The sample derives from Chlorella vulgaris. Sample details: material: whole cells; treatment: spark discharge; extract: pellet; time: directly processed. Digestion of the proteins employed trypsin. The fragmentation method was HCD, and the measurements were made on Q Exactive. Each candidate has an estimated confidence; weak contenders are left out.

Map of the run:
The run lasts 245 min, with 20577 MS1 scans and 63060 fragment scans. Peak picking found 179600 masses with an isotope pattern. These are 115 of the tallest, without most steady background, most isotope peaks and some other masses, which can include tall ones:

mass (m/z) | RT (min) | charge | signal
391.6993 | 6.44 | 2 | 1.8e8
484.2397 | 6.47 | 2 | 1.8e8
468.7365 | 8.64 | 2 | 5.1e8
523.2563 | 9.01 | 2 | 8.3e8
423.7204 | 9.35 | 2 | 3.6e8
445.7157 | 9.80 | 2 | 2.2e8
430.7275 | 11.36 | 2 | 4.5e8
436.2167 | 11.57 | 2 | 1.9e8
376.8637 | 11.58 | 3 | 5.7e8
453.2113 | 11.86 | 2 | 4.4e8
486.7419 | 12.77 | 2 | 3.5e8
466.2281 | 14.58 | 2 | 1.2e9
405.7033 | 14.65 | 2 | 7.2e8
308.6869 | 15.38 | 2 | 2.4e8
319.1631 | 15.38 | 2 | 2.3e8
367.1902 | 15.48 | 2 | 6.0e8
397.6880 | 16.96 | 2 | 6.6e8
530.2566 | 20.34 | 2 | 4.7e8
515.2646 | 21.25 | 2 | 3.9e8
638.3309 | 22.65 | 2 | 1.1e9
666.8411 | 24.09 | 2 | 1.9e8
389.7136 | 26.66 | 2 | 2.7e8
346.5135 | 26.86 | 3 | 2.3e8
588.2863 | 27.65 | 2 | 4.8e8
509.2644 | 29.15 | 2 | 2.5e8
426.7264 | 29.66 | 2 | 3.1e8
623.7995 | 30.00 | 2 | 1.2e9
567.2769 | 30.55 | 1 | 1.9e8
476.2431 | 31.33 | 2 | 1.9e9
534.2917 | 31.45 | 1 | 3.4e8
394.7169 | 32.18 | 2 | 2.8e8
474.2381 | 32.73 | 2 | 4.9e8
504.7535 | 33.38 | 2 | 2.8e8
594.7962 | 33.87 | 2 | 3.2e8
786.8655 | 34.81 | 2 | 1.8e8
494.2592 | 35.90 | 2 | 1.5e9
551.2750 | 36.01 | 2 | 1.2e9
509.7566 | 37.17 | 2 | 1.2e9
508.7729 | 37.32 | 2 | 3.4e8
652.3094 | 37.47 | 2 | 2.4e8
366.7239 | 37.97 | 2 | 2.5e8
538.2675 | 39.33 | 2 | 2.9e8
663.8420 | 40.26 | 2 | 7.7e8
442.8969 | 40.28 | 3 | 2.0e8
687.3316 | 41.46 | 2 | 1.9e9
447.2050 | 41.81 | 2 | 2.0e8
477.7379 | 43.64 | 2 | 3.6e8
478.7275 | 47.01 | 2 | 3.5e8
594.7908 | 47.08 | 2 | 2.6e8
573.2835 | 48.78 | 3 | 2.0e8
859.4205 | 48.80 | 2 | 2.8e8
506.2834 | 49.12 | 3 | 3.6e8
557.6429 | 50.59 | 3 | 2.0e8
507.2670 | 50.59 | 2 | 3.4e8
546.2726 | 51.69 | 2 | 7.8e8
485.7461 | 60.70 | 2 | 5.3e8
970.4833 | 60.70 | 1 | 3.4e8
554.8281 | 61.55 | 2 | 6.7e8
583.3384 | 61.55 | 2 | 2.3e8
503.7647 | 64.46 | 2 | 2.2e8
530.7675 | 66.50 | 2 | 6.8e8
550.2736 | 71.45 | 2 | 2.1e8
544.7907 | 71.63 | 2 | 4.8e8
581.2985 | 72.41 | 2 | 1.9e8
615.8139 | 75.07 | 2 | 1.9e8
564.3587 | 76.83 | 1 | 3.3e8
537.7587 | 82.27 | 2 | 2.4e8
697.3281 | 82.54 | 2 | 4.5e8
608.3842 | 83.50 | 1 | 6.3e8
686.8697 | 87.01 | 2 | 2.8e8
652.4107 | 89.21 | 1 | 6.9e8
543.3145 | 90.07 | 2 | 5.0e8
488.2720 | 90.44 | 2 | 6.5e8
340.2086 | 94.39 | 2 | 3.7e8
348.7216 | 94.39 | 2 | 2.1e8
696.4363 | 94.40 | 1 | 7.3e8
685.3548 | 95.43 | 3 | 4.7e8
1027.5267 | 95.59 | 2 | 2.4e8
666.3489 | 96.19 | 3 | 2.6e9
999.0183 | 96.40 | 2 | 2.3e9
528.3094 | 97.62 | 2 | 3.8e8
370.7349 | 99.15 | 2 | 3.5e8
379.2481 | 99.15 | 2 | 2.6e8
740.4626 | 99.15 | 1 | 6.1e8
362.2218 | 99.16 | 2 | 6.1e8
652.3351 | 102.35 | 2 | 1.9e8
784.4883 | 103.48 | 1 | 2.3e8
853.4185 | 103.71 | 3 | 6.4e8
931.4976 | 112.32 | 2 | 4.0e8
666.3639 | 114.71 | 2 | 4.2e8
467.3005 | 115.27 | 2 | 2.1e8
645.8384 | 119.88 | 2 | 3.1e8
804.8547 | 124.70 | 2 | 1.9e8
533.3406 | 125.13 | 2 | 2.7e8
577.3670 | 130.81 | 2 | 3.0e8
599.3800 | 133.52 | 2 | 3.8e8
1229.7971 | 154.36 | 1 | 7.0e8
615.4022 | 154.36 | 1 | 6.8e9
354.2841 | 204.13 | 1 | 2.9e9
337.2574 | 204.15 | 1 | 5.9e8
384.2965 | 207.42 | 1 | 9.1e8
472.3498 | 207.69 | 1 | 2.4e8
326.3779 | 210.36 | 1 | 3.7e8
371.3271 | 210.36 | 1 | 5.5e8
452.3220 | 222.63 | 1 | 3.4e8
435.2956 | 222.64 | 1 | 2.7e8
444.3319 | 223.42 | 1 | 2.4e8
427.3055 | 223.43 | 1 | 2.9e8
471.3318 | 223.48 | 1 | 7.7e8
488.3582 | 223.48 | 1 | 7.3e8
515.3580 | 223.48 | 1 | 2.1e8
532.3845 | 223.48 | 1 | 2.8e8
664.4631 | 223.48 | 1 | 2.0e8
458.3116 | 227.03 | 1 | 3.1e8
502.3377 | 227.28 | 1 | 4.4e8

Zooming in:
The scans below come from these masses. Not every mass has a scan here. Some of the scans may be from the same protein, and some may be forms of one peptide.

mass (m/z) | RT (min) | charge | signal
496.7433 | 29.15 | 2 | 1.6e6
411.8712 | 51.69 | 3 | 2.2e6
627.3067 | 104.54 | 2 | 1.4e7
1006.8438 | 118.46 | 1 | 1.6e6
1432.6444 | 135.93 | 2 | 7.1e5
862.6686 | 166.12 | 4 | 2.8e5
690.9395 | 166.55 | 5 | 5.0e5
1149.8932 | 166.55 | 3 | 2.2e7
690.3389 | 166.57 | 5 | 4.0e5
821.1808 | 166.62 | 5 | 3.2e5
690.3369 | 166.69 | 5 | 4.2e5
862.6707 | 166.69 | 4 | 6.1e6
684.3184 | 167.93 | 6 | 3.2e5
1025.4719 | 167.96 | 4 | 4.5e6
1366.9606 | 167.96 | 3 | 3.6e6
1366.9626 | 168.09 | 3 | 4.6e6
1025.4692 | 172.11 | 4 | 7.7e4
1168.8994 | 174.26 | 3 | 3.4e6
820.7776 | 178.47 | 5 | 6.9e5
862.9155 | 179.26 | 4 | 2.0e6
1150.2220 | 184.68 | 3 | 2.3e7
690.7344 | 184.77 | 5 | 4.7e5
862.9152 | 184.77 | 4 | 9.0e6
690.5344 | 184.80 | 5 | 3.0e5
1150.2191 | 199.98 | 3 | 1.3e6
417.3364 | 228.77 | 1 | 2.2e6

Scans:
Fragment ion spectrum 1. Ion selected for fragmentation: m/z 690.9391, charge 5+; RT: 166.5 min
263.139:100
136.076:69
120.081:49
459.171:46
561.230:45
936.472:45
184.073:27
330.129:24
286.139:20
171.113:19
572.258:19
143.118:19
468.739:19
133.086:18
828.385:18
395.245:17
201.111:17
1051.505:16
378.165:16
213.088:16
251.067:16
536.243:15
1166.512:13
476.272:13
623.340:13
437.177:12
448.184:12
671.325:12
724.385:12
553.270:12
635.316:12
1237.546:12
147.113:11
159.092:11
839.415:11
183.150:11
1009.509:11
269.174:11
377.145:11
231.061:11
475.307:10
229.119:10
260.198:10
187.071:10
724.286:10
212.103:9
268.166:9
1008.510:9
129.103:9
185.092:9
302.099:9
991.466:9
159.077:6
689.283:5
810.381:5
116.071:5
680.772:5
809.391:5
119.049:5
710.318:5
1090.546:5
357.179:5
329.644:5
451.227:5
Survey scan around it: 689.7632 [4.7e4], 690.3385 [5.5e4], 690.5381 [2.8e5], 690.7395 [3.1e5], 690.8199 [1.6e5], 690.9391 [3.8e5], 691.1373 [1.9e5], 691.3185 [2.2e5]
Interpreted peaks:
ion	m/z
Imm-F	120.081
y1-H2O	129.103
Imm-Y	136.076
y1	147.113
internal GGP	212.103
y2	260.198
internal PLG	268.166
internal GLD	286.139
internal ADD	302.099
internal GLDA	357.179
y8^2+	468.739
y4	476.272
b7-NH3	536.243
b7	553.270
internal PGGSFD	561.230
y5	623.340
b8-NH3	635.316
y6	724.385
y15^2+	809.391
y7	839.415
y8	936.472
b12-NH3	991.466
b12	1008.510
b12 iso1	1009.509
y9	1051.505
b13-NH3	1090.546
y10	1166.512
y11	1237.546
Top hit: VNGGPAGVGLDAVYPGGSFDPLGLADDPDTFSELK as its M+3 isotope (85%)

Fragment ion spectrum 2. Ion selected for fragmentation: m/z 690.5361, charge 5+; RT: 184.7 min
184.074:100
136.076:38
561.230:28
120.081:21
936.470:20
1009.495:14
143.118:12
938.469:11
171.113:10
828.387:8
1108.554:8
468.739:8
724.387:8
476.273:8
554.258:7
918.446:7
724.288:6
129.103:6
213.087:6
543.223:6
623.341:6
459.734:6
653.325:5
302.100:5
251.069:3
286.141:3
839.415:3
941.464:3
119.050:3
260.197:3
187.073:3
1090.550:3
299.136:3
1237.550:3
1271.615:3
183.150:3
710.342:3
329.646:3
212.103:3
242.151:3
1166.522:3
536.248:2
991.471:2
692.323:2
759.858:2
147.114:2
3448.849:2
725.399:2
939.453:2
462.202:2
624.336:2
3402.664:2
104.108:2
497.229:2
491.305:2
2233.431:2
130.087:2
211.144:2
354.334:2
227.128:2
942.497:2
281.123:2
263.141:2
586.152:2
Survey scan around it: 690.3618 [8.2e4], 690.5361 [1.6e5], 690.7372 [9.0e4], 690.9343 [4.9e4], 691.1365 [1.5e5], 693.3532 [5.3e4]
Interpreted peaks:
ion	m/z
Imm-F	120.081
y1-H2O	129.103
y1-NH3	130.087
Imm-Y	136.076
internal GL-CO	143.118
y1	147.114
internal GL	171.113
internal PL-CO	183.150
internal DA	187.073
internal PL	211.144
internal GGP	212.103
internal DP	213.087
internal GLA	242.151
y2	260.197
internal VY	263.141
internal GLD	286.141
internal PGGS	299.136
internal ADD	302.100
y8-H2O^2+	459.734
y8^2+	468.739
y4	476.273
b6	497.229
b7-H2O	536.248
b7	554.258
internal PGGSFD	561.230
y5	623.341
b8	653.325
b9-H2O	692.323
b9	710.342
y6	724.387
y7	839.415
y8-H2O	918.446
y8	936.470
b11	938.469
b12-H2O	991.471
b12	1009.495
b13-H2O	1090.550
b13	1108.554
y10	1166.522
y11	1237.550
b14	1271.615
Top hit: VN[+0.9840]GGPAGVGLDAVYPGGSFDPLGLADDPDTFSELK (90%)

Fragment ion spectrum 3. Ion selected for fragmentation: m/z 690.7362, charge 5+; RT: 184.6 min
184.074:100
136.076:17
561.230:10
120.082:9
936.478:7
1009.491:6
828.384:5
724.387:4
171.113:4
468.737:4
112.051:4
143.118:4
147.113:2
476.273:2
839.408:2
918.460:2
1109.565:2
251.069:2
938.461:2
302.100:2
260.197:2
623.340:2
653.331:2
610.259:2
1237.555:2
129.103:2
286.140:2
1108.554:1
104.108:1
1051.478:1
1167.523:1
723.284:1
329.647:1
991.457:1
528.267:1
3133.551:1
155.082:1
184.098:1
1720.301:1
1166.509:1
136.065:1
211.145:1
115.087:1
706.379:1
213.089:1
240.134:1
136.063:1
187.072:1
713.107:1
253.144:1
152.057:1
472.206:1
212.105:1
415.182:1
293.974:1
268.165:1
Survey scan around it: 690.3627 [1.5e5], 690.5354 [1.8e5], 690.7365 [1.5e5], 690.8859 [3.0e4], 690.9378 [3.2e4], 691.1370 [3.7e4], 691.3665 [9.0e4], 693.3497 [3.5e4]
Interpreted peaks:
ion	m/z
Imm-F	120.082
y1-H2O	129.103
Imm-Y	136.076
y1	147.113
internal GGP	212.105
y2	260.197
internal PLG	268.165
internal GLD	286.140
internal ADD	302.100
internal LADD	415.182
y8^2+	468.737
y4	476.273
internal PGGSFD	561.230
y5	623.340
b8	653.331
y6-H2O	706.379
y6	724.387
y7	839.408
y8-H2O	918.460
y8	936.478
b11	938.461
b12	1009.491
y9	1051.478
b13	1108.554
b13 iso1	1109.565
y10	1166.509
y10 iso1	1167.523
y11	1237.555
Top hit: VN[+0.9840]GGPAGVGLDAVYPGGSFDPLGLADDPDTFSELK as its M+1 isotope (90%)

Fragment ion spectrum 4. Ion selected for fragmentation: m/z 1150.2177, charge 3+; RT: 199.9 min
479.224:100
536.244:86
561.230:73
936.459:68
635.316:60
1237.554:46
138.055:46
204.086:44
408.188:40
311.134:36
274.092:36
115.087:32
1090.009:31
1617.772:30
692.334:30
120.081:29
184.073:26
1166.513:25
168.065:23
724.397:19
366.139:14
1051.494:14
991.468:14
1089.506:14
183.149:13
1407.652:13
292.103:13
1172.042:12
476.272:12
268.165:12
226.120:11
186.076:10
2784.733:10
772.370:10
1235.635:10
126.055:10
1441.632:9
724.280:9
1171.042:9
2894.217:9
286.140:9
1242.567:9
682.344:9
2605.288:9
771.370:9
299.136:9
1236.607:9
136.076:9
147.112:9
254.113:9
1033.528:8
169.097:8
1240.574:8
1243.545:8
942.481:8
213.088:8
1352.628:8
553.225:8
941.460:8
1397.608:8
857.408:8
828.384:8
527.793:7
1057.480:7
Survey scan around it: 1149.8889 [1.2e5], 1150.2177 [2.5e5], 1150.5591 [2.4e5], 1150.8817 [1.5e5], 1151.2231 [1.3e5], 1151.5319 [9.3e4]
Same neutral mass as scan 2, in a different charge state, but 15 min later. Shared peaks include that scan's y1, y4, y6, y8, y10 and y11.
Interpreted peaks:
ion	m/z
Imm-F	120.081
Imm-Y	136.076
y1	147.112
internal PA	169.097
internal DP	213.088
internal GPA	226.120
b3-H2O	254.113
internal PLG	268.165
internal GLD	286.140
internal PGGS	299.136
b4-H2O	311.134
b5-H2O	408.188
y4	476.272
b6-H2O	479.224
b7-H2O	536.244
internal PGGSFD	561.230
b8-H2O	635.316
b9-H2O	692.334
y6	724.397
y8	936.459
b12-H2O	991.468
y9	1051.494
y21^2+	1089.506
y21^2+ iso1	1090.009
y10	1166.513
y22^2+	1171.042
y11	1237.554
y13	1407.652
y15	1617.772
Top hit: VN[+0.9840]GGPAGVGLDAVYPGGSFDPLGLADDPDTFSELK (90%)

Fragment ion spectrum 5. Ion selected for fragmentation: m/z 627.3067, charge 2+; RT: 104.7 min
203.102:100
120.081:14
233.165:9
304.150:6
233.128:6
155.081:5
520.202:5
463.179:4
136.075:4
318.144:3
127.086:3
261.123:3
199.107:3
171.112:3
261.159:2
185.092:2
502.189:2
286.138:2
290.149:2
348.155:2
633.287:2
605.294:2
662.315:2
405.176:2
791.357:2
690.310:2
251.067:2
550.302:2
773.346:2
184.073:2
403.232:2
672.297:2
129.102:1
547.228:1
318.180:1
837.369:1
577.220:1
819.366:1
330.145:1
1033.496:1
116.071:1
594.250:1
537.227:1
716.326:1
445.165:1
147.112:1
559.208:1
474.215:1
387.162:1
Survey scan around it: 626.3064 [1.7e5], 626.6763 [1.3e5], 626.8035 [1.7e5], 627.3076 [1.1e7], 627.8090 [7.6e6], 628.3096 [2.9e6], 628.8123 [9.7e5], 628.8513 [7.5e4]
Interpreted peaks:
ion	m/z
Imm-F	120.081
internal GP-CO	127.086
Imm-Y	136.075
internal GP	155.081
internal LG	171.112
y2-H2O	185.092
internal TP	199.107
y2	203.102
internal PY-CO	233.128
a2	233.165
internal PY	261.123
b2	261.159
y3-H2O	286.138
y3	304.150
internal GPY	318.144
b3	318.180
internal PYS-H2O	330.145
internal PYS	348.155
internal GPYS	405.176
internal PYSD	463.179
internal PYSDG	520.202
internal PYSDGL	633.287
b8-H2O	819.366
b8	837.369
b10-H2O	1033.496
Top hit: FLGPYSDGLTPS (80%)

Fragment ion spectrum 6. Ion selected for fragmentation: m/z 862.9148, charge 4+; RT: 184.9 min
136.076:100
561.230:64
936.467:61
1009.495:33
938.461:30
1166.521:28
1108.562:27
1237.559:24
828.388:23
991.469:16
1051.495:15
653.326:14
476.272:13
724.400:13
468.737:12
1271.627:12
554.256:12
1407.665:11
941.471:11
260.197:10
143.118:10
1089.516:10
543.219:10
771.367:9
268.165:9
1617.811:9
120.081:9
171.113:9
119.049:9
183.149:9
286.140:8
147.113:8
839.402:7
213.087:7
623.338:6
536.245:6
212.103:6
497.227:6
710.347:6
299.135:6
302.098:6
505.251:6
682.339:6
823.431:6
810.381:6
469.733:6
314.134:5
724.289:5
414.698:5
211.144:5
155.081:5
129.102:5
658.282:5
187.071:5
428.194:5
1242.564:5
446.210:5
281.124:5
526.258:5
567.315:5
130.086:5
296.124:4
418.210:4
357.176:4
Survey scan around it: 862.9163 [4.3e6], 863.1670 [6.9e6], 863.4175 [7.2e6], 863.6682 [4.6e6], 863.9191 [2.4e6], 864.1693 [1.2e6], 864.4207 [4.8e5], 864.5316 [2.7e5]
The same neutral mass as scan 4, in a different charge state, but 15 min earlier. Recurring here: that scan's y1, y4, y8, y9, y10, y11, y13 and y21^2+.
Interpreted peaks:
ion	m/z
Imm-F	120.081
y1-H2O	129.102
y1-NH3	130.086
Imm-Y	136.076
internal GL-CO	143.118
y1	147.113
internal GP	155.081
internal GL	171.113
internal PL-CO	183.149
internal DA	187.071
internal PL	211.144
internal GGP	212.103
internal DP	213.087
y2	260.197
internal PLG	268.165
internal GLD	286.140
internal PDT-H2O	296.124
internal PGGS	299.135
internal ADD	302.098
internal PDT	314.134
internal GLDA	357.176
y8^2+	468.737
y4	476.272
b7-H2O	536.245
b7	554.256
internal PGGSFD	561.230
internal PLGLAD	567.315
y5	623.338
b8	653.326
b9	710.347
b10	823.431
y8	936.467
b11	938.461
b12	1009.495
y9	1051.495
y21^2+	1089.516
b13	1108.562
y10	1166.521
y11	1237.559
b14	1271.627
y13	1407.665
y15	1617.811
Top hit: VN[+0.9840]GGPAGVGLDAVYPGGSFDPLGLADDPDTFSELK (90%)

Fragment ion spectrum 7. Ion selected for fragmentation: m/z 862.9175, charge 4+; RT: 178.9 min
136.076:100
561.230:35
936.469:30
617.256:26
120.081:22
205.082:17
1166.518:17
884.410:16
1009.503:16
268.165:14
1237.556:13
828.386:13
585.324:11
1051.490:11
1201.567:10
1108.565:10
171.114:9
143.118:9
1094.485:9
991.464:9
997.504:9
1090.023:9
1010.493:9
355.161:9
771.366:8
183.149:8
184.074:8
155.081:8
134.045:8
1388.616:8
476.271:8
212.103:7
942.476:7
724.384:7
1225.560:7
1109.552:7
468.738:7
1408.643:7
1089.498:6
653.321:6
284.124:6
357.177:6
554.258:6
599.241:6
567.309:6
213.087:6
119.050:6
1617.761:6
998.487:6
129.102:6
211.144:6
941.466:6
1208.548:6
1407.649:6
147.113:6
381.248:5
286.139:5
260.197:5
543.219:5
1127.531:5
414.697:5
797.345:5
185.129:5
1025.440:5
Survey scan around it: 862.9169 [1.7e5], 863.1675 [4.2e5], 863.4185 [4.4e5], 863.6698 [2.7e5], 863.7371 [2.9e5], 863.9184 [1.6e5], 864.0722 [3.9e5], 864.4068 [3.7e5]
The same neutral mass as scan 2, at another charge, but 6 min earlier. The peaks in common include scan 2's y1, y2, y4, y6, y8, y8^2+, y10 and y11.
Interpreted peaks:
ion	m/z
Imm-F	120.081
y1-H2O	129.102
Imm-Y	136.076
internal GL-CO	143.118
y1	147.113
internal GP	155.081
internal GL	171.114
internal PL-CO	183.149
internal LA	185.129
internal PL	211.144
internal GGP	212.103
internal DP	213.087
y2	260.197
internal PLG	268.165
internal GLD	286.139
internal GLDA	357.177
internal PLGL	381.248
y8^2+	468.738
y4	476.271
b7	554.258
internal PGGSFD	561.230
internal PLGLAD	567.309
b8	653.321
y6	724.384
y8	936.469
b12	1009.503
y9	1051.490
y21^2+	1089.498
b13	1108.565
y10	1166.518
y11	1237.556
y13	1407.649
y13 iso1	1408.643
y33^2+	1617.761
Top hit: VN[+0.9840]GGPAGVGLDAVYPGGSFDPLGLADDPDTFSELK (85%)

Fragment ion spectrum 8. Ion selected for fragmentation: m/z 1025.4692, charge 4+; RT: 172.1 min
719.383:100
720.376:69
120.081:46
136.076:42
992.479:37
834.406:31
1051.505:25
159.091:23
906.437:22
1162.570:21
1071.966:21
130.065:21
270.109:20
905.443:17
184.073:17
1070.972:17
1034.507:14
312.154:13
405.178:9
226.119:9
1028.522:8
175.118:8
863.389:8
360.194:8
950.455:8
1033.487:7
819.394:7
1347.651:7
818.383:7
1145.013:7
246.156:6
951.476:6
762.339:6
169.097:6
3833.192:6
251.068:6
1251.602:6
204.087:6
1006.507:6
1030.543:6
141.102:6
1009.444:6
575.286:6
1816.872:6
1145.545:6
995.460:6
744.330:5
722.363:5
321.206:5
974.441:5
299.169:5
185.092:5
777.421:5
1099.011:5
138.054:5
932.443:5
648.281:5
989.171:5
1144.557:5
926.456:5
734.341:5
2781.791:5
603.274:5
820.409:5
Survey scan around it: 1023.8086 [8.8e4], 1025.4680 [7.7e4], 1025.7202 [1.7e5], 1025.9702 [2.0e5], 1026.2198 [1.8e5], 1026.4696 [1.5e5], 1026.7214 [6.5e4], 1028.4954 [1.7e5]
Interpreted peaks:
ion	m/z
Imm-F	120.081
Imm-Y	136.076
Imm-W	159.091
y1	175.118
internal PS	185.092
internal PQ	226.119
y2	246.156
internal PGD	270.109
y6^2+	360.194
internal GPYS	405.178
y6	719.383
b7-H2O	762.339
y7	834.406
y8	905.443
b9-H2O	932.443
b9	950.455
y9	992.479
b10-H2O	1033.487
b10	1051.505
y20^2+	1070.972
y11-H2O	1144.557
y11-NH3	1145.545
y11	1162.570
Top hit: FLGPYSDGLTPSYLNGEFPGDYGWDTSGLSADPQTFAR (90%)

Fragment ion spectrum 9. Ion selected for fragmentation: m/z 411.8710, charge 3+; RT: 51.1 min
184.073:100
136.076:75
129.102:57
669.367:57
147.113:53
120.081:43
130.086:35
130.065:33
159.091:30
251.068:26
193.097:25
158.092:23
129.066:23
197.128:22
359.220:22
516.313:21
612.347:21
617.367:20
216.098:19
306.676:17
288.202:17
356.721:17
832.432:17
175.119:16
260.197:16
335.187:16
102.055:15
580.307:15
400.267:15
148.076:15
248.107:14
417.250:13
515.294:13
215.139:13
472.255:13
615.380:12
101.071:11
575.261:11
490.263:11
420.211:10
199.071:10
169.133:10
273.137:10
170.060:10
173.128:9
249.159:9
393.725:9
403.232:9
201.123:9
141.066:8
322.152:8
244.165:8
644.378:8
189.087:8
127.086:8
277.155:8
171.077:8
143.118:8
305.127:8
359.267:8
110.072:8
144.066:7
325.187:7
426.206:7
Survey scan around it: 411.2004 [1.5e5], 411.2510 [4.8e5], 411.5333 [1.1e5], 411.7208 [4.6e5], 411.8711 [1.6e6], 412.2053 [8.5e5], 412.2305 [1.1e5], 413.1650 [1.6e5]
Interpreted peaks:
ion	m/z
y1-H2O	129.102
y1-NH3	130.086
Imm-Y	136.076
y1	147.113
Imm-W	159.091
b2-NH3	199.071
b2	216.098
y2	244.165
y5^2+	306.676
y6^2+	335.187
y3	400.267
y4	515.294
y5	612.347
y6	669.367
y7	832.432
Top hit: TNWYGPDRPK (99%)

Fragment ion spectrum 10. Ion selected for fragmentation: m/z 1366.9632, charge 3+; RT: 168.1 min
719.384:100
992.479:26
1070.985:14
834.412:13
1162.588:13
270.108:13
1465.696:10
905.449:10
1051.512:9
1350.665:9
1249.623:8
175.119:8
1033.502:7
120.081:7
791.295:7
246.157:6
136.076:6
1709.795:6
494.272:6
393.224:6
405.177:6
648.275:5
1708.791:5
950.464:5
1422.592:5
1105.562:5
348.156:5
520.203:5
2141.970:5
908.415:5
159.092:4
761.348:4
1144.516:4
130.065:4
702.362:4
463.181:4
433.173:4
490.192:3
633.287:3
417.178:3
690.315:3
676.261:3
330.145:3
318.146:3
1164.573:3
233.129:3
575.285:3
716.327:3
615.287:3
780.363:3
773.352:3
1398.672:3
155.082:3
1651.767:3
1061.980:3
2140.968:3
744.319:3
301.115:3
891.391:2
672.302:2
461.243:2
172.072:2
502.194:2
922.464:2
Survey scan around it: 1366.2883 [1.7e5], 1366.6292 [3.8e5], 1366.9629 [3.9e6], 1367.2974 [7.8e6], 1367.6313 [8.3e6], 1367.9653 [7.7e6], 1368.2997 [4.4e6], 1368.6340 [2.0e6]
The same neutral mass as scan 8, at another charge, but 4 min earlier. The peaks in common include scan 8's y1, y2, y6, y7, y8, y9, y11 and y20^2+.
Interpreted peaks:
ion	m/z
Imm-F	120.081
Imm-Y	136.076
internal GP	155.082
Imm-W	159.092
internal NG	172.072
y1	175.119
y2	246.157
internal PGD	270.108
internal NGE	301.115
internal GPY	318.146
internal PYS-H2O	330.145
internal PYS	348.156
y3	393.224
internal GPYS	405.177
internal FPGD	417.178
internal PGDY	433.173
internal PSYL	461.243
internal PYSD	463.181
internal WDTS	490.192
y4	494.272
internal PYSDG	520.203
internal PSYLN	575.285
internal PYSDGL	633.287
y6-NH3	702.362
y6	719.384
b7	780.363
y7	834.412
y8	905.449
a9	922.464
b9	950.464
y9	992.479
b10-H2O	1033.502
b10	1051.512
y20-H2O^2+	1061.980
y20^2+	1070.985
y10	1105.562
y21^2+	1144.516
y11	1162.588
y12	1249.623
y13	1350.665
b13	1398.672
y14	1465.696
y15	1651.767
y16	1708.791
y16 iso1	1709.795
y20	2140.968
y20 iso1	2141.970
Top hit: FLGPYSDGLTPSYLNGEFPGDYGWDTSGLSADPQTFAR (99%)

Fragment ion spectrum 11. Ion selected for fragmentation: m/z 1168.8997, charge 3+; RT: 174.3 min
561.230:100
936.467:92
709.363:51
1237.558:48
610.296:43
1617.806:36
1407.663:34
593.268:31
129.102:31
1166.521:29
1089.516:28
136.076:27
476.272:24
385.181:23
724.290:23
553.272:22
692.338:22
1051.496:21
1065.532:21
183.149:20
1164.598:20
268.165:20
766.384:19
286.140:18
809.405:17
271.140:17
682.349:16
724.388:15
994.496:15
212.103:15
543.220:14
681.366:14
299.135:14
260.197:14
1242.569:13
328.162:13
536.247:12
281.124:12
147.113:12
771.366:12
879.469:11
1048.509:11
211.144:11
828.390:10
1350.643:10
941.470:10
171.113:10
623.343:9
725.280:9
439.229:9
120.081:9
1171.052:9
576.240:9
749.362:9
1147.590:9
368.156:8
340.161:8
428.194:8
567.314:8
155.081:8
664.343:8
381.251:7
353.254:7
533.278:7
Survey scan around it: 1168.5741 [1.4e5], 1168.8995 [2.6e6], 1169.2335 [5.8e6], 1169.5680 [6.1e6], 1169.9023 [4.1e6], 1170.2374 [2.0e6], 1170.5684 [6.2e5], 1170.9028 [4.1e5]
Compared with scan 2, the neutral mass is about 56.03 Da heavier. Shared peaks include that scan's y1, y2, y4, y5, y6, y8, y10 and y11. Moved by the same mass: scan 2's b6 to 553.272, b7 to 610.296, b8 to 709.363, b9 to 766.384, b11 to 994.496.
Interpreted peaks:
ion	m/z
Imm-F	120.081
a1	129.102
Imm-Y	136.076
y1	147.113
internal GP	155.081
internal GL	171.113
internal PL-CO	183.149
internal PL	211.144
internal GGP	212.103
y2	260.197
internal PLG	268.165
b2	271.140
internal GLD	286.140
internal PGGS	299.135
b3	328.162
b4-NH3	368.156
internal PLGL	381.251
b4	385.181
y4	476.272
b6-NH3	536.247
b6	553.272
internal PGGSFD	561.230
internal PLGLAD	567.314
b7-NH3	593.268
b7	610.296
y5	623.343
a8	681.366
b8-NH3	692.338
b8	709.363
y6	724.388
b9-NH3	749.362
b9	766.384
y15^2+	809.405
b10	879.469
y8	936.467
b11	994.496
b12-NH3	1048.509
y9	1051.496
b12	1065.532
y21^2+	1089.516
b13	1164.598
y10	1166.521
y22^2+	1171.052
y11	1237.558
y12	1350.643
y13	1407.663
y15	1617.806
Top hit: [+57.0215]-VNGGPAGVGLDAVYPGGSFDPLGLADDPDTFSELK (65%)

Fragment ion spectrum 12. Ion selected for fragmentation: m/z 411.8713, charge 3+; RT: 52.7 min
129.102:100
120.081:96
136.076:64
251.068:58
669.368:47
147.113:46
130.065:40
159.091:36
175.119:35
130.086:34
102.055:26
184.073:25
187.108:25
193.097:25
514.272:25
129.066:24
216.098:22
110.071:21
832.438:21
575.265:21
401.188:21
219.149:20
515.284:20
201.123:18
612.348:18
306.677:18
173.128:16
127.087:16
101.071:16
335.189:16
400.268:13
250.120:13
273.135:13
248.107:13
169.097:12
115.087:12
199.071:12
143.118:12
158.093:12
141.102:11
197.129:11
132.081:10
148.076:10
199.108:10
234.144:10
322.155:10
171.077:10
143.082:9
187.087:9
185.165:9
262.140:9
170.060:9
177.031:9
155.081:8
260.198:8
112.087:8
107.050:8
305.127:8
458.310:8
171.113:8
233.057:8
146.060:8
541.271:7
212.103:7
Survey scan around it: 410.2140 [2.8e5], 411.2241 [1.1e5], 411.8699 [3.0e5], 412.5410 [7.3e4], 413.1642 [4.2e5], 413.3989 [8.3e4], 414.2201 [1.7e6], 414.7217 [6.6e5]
Same precursor as scan 9, but 2 min later. Shared peaks include scan 9's b2, y1, y3, y5, y5^2+, y6, y6^2+ and y7.
Interpreted peaks:
ion	m/z
Imm-R-NH3	112.087
y1-H2O	129.102
y1-NH3	130.086
Imm-Y	136.076
y1	147.113
Imm-W	159.091
b2-NH3	199.071
b2	216.098
y5^2+	306.677
y6^2+	335.189
y3	400.268
y5	612.348
y6	669.368
y7	832.438
Top hit: TNWYGPDRPK (99%)

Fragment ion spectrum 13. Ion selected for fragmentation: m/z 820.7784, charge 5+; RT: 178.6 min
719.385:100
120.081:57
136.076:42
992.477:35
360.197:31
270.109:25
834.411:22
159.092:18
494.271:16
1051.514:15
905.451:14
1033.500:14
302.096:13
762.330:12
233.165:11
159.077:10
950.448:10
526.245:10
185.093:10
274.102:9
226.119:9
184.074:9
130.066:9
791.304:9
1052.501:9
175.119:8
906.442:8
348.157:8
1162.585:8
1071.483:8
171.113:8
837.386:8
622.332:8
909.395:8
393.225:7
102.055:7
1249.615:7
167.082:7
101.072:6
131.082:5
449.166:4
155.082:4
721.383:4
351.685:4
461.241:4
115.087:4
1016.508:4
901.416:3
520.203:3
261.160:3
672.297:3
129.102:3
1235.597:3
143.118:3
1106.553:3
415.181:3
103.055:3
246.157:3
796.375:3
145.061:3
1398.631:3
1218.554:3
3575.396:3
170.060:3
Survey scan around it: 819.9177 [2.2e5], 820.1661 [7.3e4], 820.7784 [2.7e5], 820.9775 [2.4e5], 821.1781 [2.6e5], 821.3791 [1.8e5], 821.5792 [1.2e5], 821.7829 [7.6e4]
Interpreted peaks:
ion	m/z
Imm-Q	101.072
Imm-E	102.055
Imm-F	120.081
internal SA-CO	131.082
Imm-Y	136.076
internal LG-CO	143.118
internal SG	145.061
internal GP	155.082
internal SA	159.077
Imm-W	159.092
internal PS-H2O	167.082
internal LG	171.113
y1	175.119
internal PS	185.093
internal PQ	226.119
a2	233.165
y2	246.157
b2	261.160
internal PGD	270.109
internal SAD	274.102
internal PYS	348.157
y6-NH3^2+	351.685
y6^2+	360.197
y3	393.225
internal PSYL	461.241
y4	494.271
internal PYSDG	520.203
y5	622.332
y6	719.385
y7	834.411
b8	837.386
y8	905.451
b9	950.448
y9	992.477
b10-H2O	1033.500
b10	1051.514
y11	1162.585
b12	1235.597
y12	1249.615
Top hit: FLGPYSDGLTPSYLNGEFPGDYGWDTSGLSADPQTFAR as its M+1 isotope (70%); or FLGPYSDGLTPSYLN[+0.9840]GEFPGDYGWDTSGLSADPQTFAR (20%)

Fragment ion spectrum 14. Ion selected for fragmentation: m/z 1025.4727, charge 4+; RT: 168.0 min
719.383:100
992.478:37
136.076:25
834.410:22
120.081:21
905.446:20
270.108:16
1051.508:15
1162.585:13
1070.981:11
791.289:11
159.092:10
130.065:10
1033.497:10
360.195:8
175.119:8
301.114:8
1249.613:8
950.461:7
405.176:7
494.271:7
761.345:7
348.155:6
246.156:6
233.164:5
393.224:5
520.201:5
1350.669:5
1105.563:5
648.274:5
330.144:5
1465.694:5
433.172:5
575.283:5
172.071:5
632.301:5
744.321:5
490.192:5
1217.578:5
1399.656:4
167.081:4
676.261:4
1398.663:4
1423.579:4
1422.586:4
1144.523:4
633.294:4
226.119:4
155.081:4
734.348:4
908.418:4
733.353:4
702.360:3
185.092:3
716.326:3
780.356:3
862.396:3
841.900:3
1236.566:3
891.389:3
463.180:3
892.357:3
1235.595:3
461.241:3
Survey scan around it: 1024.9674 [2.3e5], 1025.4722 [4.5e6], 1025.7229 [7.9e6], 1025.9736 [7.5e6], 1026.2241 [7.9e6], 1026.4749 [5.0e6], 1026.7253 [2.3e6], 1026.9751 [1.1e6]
Same neutral mass as scan 10, in a different charge state and at about the same time. The peaks in common include scan 10's y9, y10, y11, y12, y13, y14, y20^2+ and y21^2+.
Interpreted peaks:
ion	m/z
Imm-F	120.081
Imm-Y	136.076
internal GP	155.081
Imm-W	159.092
internal PS-H2O	167.081
internal NG	172.071
y1	175.119
internal PS	185.092
internal PQ	226.119
a2	233.164
y2	246.156
internal PGD	270.108
internal NGE	301.114
internal PYS-H2O	330.144
internal PYS	348.155
y6^2+	360.195
y3	393.224
internal GPYS	405.176
internal PGDY	433.172
internal PSYL	461.241
internal PYSD	463.180
internal WDTS	490.192
y4	494.271
internal PYSDG	520.201
internal PSYLN	575.283
internal PSYLNG	632.301
y6-NH3	702.360
y6	719.383
y14^2+	733.353
b7	780.356
y7	834.410
y8	905.446
b9	950.461
y9	992.478
b10-H2O	1033.497
b10	1051.508
y20^2+	1070.981
y10	1105.563
y21^2+	1144.523
y11	1162.585
b12-H2O	1217.578
b12	1235.595
y12	1249.613
y13	1350.669
b13	1398.663
b13 iso1	1399.656
y14	1465.694
Top hit: FLGPYSDGLTPSYLNGEFPGDYGWDTSGLSADPQTFAR (99%)

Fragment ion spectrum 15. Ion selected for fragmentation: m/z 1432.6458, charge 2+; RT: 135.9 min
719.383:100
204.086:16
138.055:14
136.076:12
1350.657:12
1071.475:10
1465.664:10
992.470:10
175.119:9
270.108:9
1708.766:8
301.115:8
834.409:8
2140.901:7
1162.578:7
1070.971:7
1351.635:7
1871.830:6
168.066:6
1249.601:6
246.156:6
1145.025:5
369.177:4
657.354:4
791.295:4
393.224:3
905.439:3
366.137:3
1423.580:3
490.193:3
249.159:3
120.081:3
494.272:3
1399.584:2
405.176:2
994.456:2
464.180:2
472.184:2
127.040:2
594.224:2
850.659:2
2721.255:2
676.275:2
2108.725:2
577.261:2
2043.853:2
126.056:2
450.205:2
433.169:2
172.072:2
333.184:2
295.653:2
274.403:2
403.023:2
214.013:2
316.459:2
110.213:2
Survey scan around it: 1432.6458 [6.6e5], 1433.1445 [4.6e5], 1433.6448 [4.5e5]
Compared with scan 8, the neutral mass is about 1234.57 Da lighter. Shared peaks include that scan's y1, y2, y6, y7, y8, y9, y11 and y20^2+.
Interpreted peaks:
ion	m/z
Imm-F	120.081
Imm-Y	136.076
internal NG	172.072
y1	175.119
y2	246.156
a2	249.159
internal PGD	270.108
internal NGE	301.115
y3	393.224
internal PGDY	433.169
internal WDTS	490.193
y4	494.272
b5	577.261
y6	719.383
y7	834.409
y8	905.439
y9	992.470
y20^2+	1070.971
y20^2+ iso1	1071.475
y11	1162.578
y12	1249.601
y13	1350.657
b12	1399.584
y14	1465.664
y16	1708.766
y17	1871.830
y19	2043.853
Top hit: YLNGEFPGDYGWDTSGLSADPQTFAR (99%)

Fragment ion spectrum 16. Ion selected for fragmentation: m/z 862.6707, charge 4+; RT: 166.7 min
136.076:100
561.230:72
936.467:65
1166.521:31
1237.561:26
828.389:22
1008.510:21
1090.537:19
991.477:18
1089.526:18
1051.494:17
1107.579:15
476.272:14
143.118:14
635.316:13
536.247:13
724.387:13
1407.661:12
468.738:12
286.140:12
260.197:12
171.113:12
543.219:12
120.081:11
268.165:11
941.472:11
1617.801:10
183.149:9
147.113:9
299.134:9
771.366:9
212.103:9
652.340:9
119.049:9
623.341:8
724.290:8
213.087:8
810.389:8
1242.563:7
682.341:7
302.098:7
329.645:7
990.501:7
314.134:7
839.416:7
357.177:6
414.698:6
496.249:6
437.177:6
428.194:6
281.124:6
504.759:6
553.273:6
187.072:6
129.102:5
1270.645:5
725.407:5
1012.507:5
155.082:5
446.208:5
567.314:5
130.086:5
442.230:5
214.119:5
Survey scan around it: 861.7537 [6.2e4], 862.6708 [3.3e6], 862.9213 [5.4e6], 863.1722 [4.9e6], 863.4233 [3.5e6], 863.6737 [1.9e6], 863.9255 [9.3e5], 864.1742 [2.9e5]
Relative to scan 6, this peptide measures about 0.98 Da lighter. The peaks in common include that scan's y8, y8^2+, y9, y10, y11, y13, y15 and y21^2+. Moved by the same mass: scan 6's b7 to 553.273, b8 to 652.340, b12 to 1008.510, b13 to 1107.579, b14 to 1270.645.
Interpreted peaks:
ion	m/z
Imm-F	120.081
y1-H2O	129.102
y1-NH3	130.086
Imm-Y	136.076
internal GL-CO	143.118
y1	147.113
internal GP	155.082
internal GL	171.113
internal DA	187.072
internal GGP	212.103
internal DP	213.087
b2	214.119
y2	260.197
internal PLG	268.165
internal GLD	286.140
internal PGGS	299.134
internal ADD	302.098
internal PDT	314.134
internal GLDA	357.177
y8^2+	468.738
y4	476.272
b6	496.249
b7-NH3	536.247
b7	553.273
internal PGGSFD	561.230
internal PLGLAD	567.314
y5	623.341
b8-NH3	635.316
b8	652.340
y6	724.387
y7	839.416
y8	936.467
b12-H2O	990.501
b12-NH3	991.477
b12	1008.510
y9	1051.494
y21^2+	1089.526
b13	1107.579
y10	1166.521
y11	1237.561
b14	1270.645
y13	1407.661
y15	1617.801
Top hit: VNGGPAGVGLDAVYPGGSFDPLGLADDPDTFSELK (99%)

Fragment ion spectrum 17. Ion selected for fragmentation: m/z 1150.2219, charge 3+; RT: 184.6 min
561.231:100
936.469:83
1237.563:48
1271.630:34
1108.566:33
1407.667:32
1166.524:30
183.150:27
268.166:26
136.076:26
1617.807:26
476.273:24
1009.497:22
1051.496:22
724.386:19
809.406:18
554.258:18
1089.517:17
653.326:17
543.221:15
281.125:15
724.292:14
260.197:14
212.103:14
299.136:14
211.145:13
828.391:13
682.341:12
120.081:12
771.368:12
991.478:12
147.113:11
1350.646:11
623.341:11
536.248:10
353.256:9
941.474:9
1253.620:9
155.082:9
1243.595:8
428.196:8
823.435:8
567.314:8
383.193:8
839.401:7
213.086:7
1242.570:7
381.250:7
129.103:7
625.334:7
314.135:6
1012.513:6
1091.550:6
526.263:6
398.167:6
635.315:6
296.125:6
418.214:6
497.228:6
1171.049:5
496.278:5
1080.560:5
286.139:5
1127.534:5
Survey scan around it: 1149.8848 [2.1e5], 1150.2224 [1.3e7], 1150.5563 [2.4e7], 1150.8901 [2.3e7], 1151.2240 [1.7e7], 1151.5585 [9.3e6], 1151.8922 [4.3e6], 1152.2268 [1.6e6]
Same neutral mass as scan 2, in a different charge state and at about the same time. The peaks in common include scan 2's y1, y2, y4, y5, y6, y8, y10 and y11.
Interpreted peaks:
ion	m/z
Imm-F	120.081
y1-H2O	129.103
Imm-Y	136.076
y1	147.113
internal GP	155.082
internal PL-CO	183.150
internal PL	211.145
internal GGP	212.103
internal DP	213.086
y2	260.197
internal PLG	268.166
internal GLD	286.139
internal PDT-H2O	296.125
internal PGGS	299.136
internal PDT	314.135
internal PLGL	381.250
internal DPLG	383.193
y4	476.273
a7	526.263
b7-H2O	536.248
b7	554.258
internal PGGSFD	561.231
internal PLGLAD	567.314
y5	623.341
a8	625.334
b8-H2O	635.315
b8	653.326
y6	724.386
y15^2+	809.406
b10	823.435
y8	936.469
b12-H2O	991.478
b12	1009.497
y9	1051.496
y21^2+	1089.517
b13	1108.566
y10	1166.524
y22^2+	1171.049
y11	1237.563
b14-H2O	1253.620
b14	1271.630
y12	1350.646
y13	1407.667
y15	1617.807
Top hit: VN[+0.9840]GGPAGVGLDAVYPGGSFDPLGLADDPDTFSELK (90%)

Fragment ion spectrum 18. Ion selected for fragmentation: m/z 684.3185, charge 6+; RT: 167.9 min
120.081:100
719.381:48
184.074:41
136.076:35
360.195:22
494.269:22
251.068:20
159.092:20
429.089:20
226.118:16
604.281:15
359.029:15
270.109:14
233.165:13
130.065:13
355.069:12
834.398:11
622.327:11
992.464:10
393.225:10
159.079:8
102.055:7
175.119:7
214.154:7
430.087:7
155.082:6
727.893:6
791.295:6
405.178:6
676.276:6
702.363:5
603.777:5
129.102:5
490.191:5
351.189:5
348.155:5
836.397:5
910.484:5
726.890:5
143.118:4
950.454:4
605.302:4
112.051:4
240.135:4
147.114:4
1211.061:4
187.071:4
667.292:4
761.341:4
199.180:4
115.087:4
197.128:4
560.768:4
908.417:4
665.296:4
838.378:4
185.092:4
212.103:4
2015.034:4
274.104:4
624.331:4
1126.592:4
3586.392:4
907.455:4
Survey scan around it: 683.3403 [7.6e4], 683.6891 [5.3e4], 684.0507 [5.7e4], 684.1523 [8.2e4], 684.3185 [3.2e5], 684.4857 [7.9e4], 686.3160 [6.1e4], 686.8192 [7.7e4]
Interpreted peaks:
ion	m/z
Imm-E	102.055
Imm-F	120.081
Imm-Y	136.076
internal GP	155.082
Imm-W	159.092
y1	175.119
internal PS	185.092
internal GE	187.071
internal PQ	226.118
a2	233.165
internal PGD	270.109
internal SAD	274.104
internal PYS	348.155
y6-H2O^2+	351.189
y6^2+	360.195
y3	393.225
internal WDTS	490.191
y4	494.269
y5-NH3	605.302
y5	622.327
y6-NH3	702.363
y6	719.381
y7	834.398
b9	950.454
y9	992.464
Top hit: FLGPYSDGLTPSYLNGEFPGDYGWDTSGLSADPQTFAR as its M+2 isotope (50%); or FLGPYSDGLTPSYLN[+0.9840]GEFPGDYGWDTSGLSADPQTFAR as its M+1 isotope (10%)

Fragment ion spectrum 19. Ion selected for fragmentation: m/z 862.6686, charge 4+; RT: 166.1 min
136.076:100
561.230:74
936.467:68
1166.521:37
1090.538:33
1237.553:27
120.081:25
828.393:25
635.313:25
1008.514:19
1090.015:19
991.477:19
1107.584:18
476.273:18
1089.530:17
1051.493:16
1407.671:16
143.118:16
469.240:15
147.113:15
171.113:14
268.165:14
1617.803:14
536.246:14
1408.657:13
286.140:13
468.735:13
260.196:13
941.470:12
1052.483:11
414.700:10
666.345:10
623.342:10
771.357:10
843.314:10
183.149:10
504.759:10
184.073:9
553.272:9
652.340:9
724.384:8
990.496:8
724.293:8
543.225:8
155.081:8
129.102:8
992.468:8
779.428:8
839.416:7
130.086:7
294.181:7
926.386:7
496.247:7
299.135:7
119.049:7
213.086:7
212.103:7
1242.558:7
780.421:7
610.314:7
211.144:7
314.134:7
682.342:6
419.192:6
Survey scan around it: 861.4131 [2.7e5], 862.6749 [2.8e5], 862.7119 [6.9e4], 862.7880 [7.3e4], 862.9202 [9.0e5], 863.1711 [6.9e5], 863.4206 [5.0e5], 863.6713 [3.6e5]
The same precursor as scan 16. Recurring here: scan 16's y8, y8^2+, y9, y10, y11, y13, y15 and y21^2+.
Interpreted peaks:
ion	m/z
Imm-F	120.081
y1-H2O	129.102
y1-NH3	130.086
Imm-Y	136.076
internal GL-CO	143.118
y1	147.113
internal GP	155.081
internal GL	171.113
internal PL-CO	183.149
internal PL	211.144
internal GGP	212.103
internal DP	213.086
y2	260.196
internal PLG	268.165
internal GLD	286.140
internal PGGS	299.135
internal PDT	314.134
y8^2+	468.735
y4	476.273
b6	496.247
b7-NH3	536.246
b7	553.272
internal PGGSFD	561.230
y5	623.342
b8-NH3	635.313
b8	652.340
y6	724.384
y7	839.416
y8	936.467
b12-H2O	990.496
b12-NH3	991.477
b12	1008.514
y9	1051.493
y21^2+	1089.530
b13-NH3	1090.538
b13	1107.584
y10	1166.521
y11	1237.553
y13	1407.671
y15	1617.803
Top hit: VNGGPAGVGLDAVYPGGSFDPLGLADDPDTFSELK (99%)

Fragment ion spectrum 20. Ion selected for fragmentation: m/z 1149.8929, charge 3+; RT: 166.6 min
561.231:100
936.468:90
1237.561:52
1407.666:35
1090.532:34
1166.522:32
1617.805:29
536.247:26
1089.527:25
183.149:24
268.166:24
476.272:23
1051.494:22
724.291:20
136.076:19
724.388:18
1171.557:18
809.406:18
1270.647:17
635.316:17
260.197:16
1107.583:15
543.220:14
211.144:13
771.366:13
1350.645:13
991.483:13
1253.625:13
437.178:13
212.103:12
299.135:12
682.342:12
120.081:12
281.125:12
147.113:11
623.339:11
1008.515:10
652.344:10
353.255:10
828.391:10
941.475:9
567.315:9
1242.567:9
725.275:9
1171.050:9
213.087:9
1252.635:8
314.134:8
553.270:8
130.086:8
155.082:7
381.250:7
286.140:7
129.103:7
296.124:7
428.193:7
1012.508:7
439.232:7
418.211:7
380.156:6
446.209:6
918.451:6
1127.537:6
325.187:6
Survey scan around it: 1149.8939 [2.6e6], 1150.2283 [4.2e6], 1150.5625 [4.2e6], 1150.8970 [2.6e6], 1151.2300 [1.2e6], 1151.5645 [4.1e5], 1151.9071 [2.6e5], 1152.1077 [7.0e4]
The same neutral mass as scan 16, in a different charge state and at about the same time. Shared peaks include that scan's y6, y8, y9, y10, y11, y13, y15 and y21^2+.
Interpreted peaks:
ion	m/z
Imm-F	120.081
y1-H2O	129.103
y1-NH3	130.086
Imm-Y	136.076
y1	147.113
internal GP	155.082
internal PL-CO	183.149
internal PL	211.144
internal GGP	212.103
internal DP	213.087
y2	260.197
internal PLG	268.166
internal GLD	286.140
internal PDT-H2O	296.124
internal PGGS	299.135
internal PDT	314.134
internal PAGV	325.187
internal PLGL	381.250
y4	476.272
b7-NH3	536.247
b7	553.270
internal PGGSFD	561.231
internal PLGLAD	567.315
y5	623.339
b8-NH3	635.316
b8	652.344
y6	724.388
y15^2+	809.406
y8-H2O	918.451
y8	936.468
b12-NH3	991.483
b12	1008.515
y9	1051.494
y21^2+	1089.527
b13	1107.583
y10	1166.522
y22^2+	1171.050
y22^2+ iso1	1171.557
y11	1237.561
b14-H2O	1252.635
b14-NH3	1253.625
b14	1270.647
y12	1350.645
y13	1407.666
y15	1617.805
Top hit: VNGGPAGVGLDAVYPGGSFDPLGLADDPDTFSELK (99%)

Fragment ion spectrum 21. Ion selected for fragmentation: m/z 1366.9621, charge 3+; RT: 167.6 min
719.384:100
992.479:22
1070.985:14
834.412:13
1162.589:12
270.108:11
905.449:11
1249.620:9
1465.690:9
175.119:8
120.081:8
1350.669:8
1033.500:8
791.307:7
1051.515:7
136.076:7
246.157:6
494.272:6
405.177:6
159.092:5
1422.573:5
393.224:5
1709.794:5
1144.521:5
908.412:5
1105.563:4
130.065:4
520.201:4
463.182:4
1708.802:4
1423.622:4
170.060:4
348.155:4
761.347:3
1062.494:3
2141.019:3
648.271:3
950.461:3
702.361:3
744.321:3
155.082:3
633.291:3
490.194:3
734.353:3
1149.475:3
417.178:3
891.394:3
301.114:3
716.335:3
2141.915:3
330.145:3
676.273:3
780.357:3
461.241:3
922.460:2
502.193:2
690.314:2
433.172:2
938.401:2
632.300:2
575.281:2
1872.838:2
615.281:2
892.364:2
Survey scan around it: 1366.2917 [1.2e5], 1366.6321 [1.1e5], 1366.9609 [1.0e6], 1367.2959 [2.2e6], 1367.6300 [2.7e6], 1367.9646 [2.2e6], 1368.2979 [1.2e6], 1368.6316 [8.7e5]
The same neutral mass as scan 14, in a different charge state and at about the same time. The peaks in common include that scan's y9, y10, y11, y12, y13, y14, y20^2+ and y21^2+.
Interpreted peaks:
ion	m/z
Imm-F	120.081
Imm-Y	136.076
internal GP	155.082
Imm-W	159.092
y1	175.119
y2	246.157
internal PGD	270.108
internal NGE	301.114
internal PYS-H2O	330.145
internal PYS	348.155
y3	393.224
internal GPYS	405.177
internal FPGD	417.178
internal PGDY	433.172
internal PSYL	461.241
internal PYSD	463.182
internal WDTS	490.194
y4	494.272
internal PYSDG	520.201
internal PSYLN	575.281
internal PSYLNG	632.300
internal PYSDGL	633.291
internal PGDYGW	676.273
y6-NH3	702.361
y6	719.384
b7	780.357
y7	834.412
y8	905.449
b9	950.461
y9	992.479
b10-H2O	1033.500
b10	1051.515
y20^2+	1070.985
y10	1105.563
y21^2+	1144.521
y11	1162.589
y12	1249.620
y13	1350.669
y14	1465.690
y16	1708.802
y16 iso1	1709.794
Top hit: FLGPYSDGLTPSYLNGEFPGDYGWDTSGLSADPQTFAR (99%)

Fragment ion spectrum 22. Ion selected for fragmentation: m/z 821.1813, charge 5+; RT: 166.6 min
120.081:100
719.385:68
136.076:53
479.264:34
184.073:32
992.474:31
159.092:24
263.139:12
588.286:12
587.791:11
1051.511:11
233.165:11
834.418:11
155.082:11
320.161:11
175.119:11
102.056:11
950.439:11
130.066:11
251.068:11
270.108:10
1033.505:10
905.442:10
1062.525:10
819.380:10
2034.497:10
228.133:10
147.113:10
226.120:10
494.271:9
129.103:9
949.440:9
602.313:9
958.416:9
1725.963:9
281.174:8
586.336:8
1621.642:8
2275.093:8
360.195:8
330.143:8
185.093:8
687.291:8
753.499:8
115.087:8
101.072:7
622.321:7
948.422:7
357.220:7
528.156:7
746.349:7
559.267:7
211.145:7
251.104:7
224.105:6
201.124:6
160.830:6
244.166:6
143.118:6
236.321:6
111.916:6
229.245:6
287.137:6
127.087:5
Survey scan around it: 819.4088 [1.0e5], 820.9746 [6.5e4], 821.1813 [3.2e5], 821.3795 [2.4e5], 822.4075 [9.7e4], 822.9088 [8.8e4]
Interpreted peaks:
ion	m/z
Imm-Q	101.072
Imm-E	102.056
Imm-F	120.081
internal GP-CO	127.087
Imm-Y	136.076
internal GP	155.082
Imm-W	159.092
y1	175.119
internal PS	185.093
internal LS	201.124
internal PQ	226.120
internal LN	228.133
a2	233.165
internal YS	251.104
internal PGD	270.108
internal TFA	320.161
y6^2+	360.195
y4	494.271
y5	622.321
y6	719.385
b8-H2O	819.380
y7	834.418
y8	905.442
y9	992.474
b10-H2O	1033.505
b10	1051.511
Top hit: FLGPYSDGLTPSYLNGEFPGDYGWDTSGLSADPQTFAR as its M+3 isotope (50%); or FLGPYSDGLTPSYLN[+0.9840]GEFPGDYGWDTSGLSADPQTFAR as its M+2 isotope (10%)

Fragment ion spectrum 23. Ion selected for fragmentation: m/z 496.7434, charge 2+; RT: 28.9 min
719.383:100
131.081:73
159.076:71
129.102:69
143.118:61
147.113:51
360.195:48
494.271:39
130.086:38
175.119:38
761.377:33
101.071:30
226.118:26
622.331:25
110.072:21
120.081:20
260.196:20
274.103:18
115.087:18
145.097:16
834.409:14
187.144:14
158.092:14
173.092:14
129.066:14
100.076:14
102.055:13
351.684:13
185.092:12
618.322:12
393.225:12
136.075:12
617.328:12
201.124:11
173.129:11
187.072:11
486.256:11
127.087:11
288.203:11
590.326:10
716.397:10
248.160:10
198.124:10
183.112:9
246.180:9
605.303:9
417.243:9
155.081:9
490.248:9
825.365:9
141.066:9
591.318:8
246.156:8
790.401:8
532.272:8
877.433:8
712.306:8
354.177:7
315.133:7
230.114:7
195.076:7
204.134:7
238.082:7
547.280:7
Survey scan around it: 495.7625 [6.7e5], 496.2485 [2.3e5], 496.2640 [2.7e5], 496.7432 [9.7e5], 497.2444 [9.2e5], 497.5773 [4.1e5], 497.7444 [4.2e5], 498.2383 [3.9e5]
Relative to scan 15, this peptide measures about 1871.80 Da lighter. The peaks in common include that scan's y1, y2, y3, y4, y6 and y7.
Interpreted peaks:
ion	m/z
Imm-Q	101.071
Imm-F	120.081
a2	131.081
b2-H2O	141.066
y1-NH3	158.092
b2	159.076
y1	175.119
internal AD	187.072
internal PQ-CO	198.124
internal PQ	226.118
internal QT	230.114
y2	246.156
b3	274.103
y6-NH3^2+	351.684
y6^2+	360.195
y3	393.225
y4	494.271
y5-NH3	605.303
y5	622.331
y6	719.383
y7	834.409
Top hit: SADPQTFAR (99%)

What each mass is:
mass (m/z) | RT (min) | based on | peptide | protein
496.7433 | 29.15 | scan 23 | SADPQTFAR | Chlorophyll a-b binding protein, chloroplastic (A0A9D4Z0X1)
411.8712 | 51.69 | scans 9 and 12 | TNWYGPDRPK | Chlorophyll a-b binding protein, chloroplastic (A0A9D4Z0X1)
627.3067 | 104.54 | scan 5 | FLGPYSDGLTPS (uncertain) | Chlorophyll a-b binding protein, chloroplastic (A0A9D4Z0X1), if the peptide is right
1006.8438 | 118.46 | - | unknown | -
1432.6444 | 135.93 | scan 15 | YLNGEFPGDYGWDTSGLSADPQTFAR | Chlorophyll a-b binding protein, chloroplastic (A0A9D4Z0X1)
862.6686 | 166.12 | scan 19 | VNGGPAGVGLDAVYPGGSFDPLGLADDPDTFSELK | Chlorophyll a-b binding protein, chloroplastic (A0A9D4Z0X1)
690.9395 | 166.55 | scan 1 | VNGGPAGVGLDAVYPGGSFDPLGLADDPDTFSELK as its M+3 isotope | Chlorophyll a-b binding protein, chloroplastic (A0A9D4Z0X1)
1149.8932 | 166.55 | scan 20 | VNGGPAGVGLDAVYPGGSFDPLGLADDPDTFSELK | Chlorophyll a-b binding protein, chloroplastic (A0A9D4Z0X1)
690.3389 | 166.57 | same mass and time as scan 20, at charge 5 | VNGGPAGVGLDAVYPGGSFDPLGLADDPDTFSELK | Chlorophyll a-b binding protein, chloroplastic (A0A9D4Z0X1)
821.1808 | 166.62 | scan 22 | FLGPYSDGLTPSYLNGEFPGDYGWDTSGLSADPQTFAR as its M+3 isotope (uncertain) | Chlorophyll a-b binding protein, chloroplastic (A0A9D4Z0X1), if the peptide is right
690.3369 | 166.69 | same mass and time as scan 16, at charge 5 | VNGGPAGVGLDAVYPGGSFDPLGLADDPDTFSELK | Chlorophyll a-b binding protein, chloroplastic (A0A9D4Z0X1)
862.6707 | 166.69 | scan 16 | VNGGPAGVGLDAVYPGGSFDPLGLADDPDTFSELK | Chlorophyll a-b binding protein, chloroplastic (A0A9D4Z0X1)
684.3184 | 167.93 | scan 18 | FLGPYSDGLTPSYLNGEFPGDYGWDTSGLSADPQTFAR as its M+2 isotope (uncertain) | Chlorophyll a-b binding protein, chloroplastic (A0A9D4Z0X1), if the peptide is right
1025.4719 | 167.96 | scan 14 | FLGPYSDGLTPSYLNGEFPGDYGWDTSGLSADPQTFAR | Chlorophyll a-b binding protein, chloroplastic (A0A9D4Z0X1)
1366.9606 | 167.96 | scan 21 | FLGPYSDGLTPSYLNGEFPGDYGWDTSGLSADPQTFAR | Chlorophyll a-b binding protein, chloroplastic (A0A9D4Z0X1)
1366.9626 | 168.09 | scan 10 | FLGPYSDGLTPSYLNGEFPGDYGWDTSGLSADPQTFAR | Chlorophyll a-b binding protein, chloroplastic (A0A9D4Z0X1)
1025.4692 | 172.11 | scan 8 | FLGPYSDGLTPSYLNGEFPGDYGWDTSGLSADPQTFAR | Chlorophyll a-b binding protein, chloroplastic (A0A9D4Z0X1)
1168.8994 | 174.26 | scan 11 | [+57.0215]-VNGGPAGVGLDAVYPGGSFDPLGLADDPDTFSELK (uncertain) | Chlorophyll a-b binding protein, chloroplastic (A0A9D4Z0X1), if the peptide is right
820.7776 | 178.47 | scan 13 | FLGPYSDGLTPSYLNGEFPGDYGWDTSGLSADPQTFAR as its M+1 isotope (uncertain) | Chlorophyll a-b binding protein, chloroplastic (A0A9D4Z0X1)
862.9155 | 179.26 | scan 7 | VN[+0.9840]GGPAGVGLDAVYPGGSFDPLGLADDPDTFSELK | Chlorophyll a-b binding protein, chloroplastic (A0A9D4Z0X1)
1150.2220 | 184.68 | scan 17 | VN[+0.9840]GGPAGVGLDAVYPGGSFDPLGLADDPDTFSELK | Chlorophyll a-b binding protein, chloroplastic (A0A9D4Z0X1)
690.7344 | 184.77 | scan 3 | VN[+0.9840]GGPAGVGLDAVYPGGSFDPLGLADDPDTFSELK as its M+1 isotope | Chlorophyll a-b binding protein, chloroplastic (A0A9D4Z0X1)
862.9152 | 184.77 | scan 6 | VN[+0.9840]GGPAGVGLDAVYPGGSFDPLGLADDPDTFSELK | Chlorophyll a-b binding protein, chloroplastic (A0A9D4Z0X1)
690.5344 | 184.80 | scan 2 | VN[+0.9840]GGPAGVGLDAVYPGGSFDPLGLADDPDTFSELK | Chlorophyll a-b binding protein, chloroplastic (A0A9D4Z0X1)
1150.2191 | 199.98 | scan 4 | VN[+0.9840]GGPAGVGLDAVYPGGSFDPLGLADDPDTFSELK | Chlorophyll a-b binding protein, chloroplastic (A0A9D4Z0X1)
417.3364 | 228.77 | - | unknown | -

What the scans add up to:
- Scans 1, 2, 3, 4, 6, 7, 8, 9, 10, 12, 13, 14, 15, 16, 17, 19, 20, 21 and 23: 5 peptides of Chlorophyll a-b binding protein, chloroplastic (D9Q98_006051, A0A9D4Z0X1). These scans cover residues 54-101 and 180-214 of its 267 residues. Scans 5, 11, 18 and 22 may belong here too.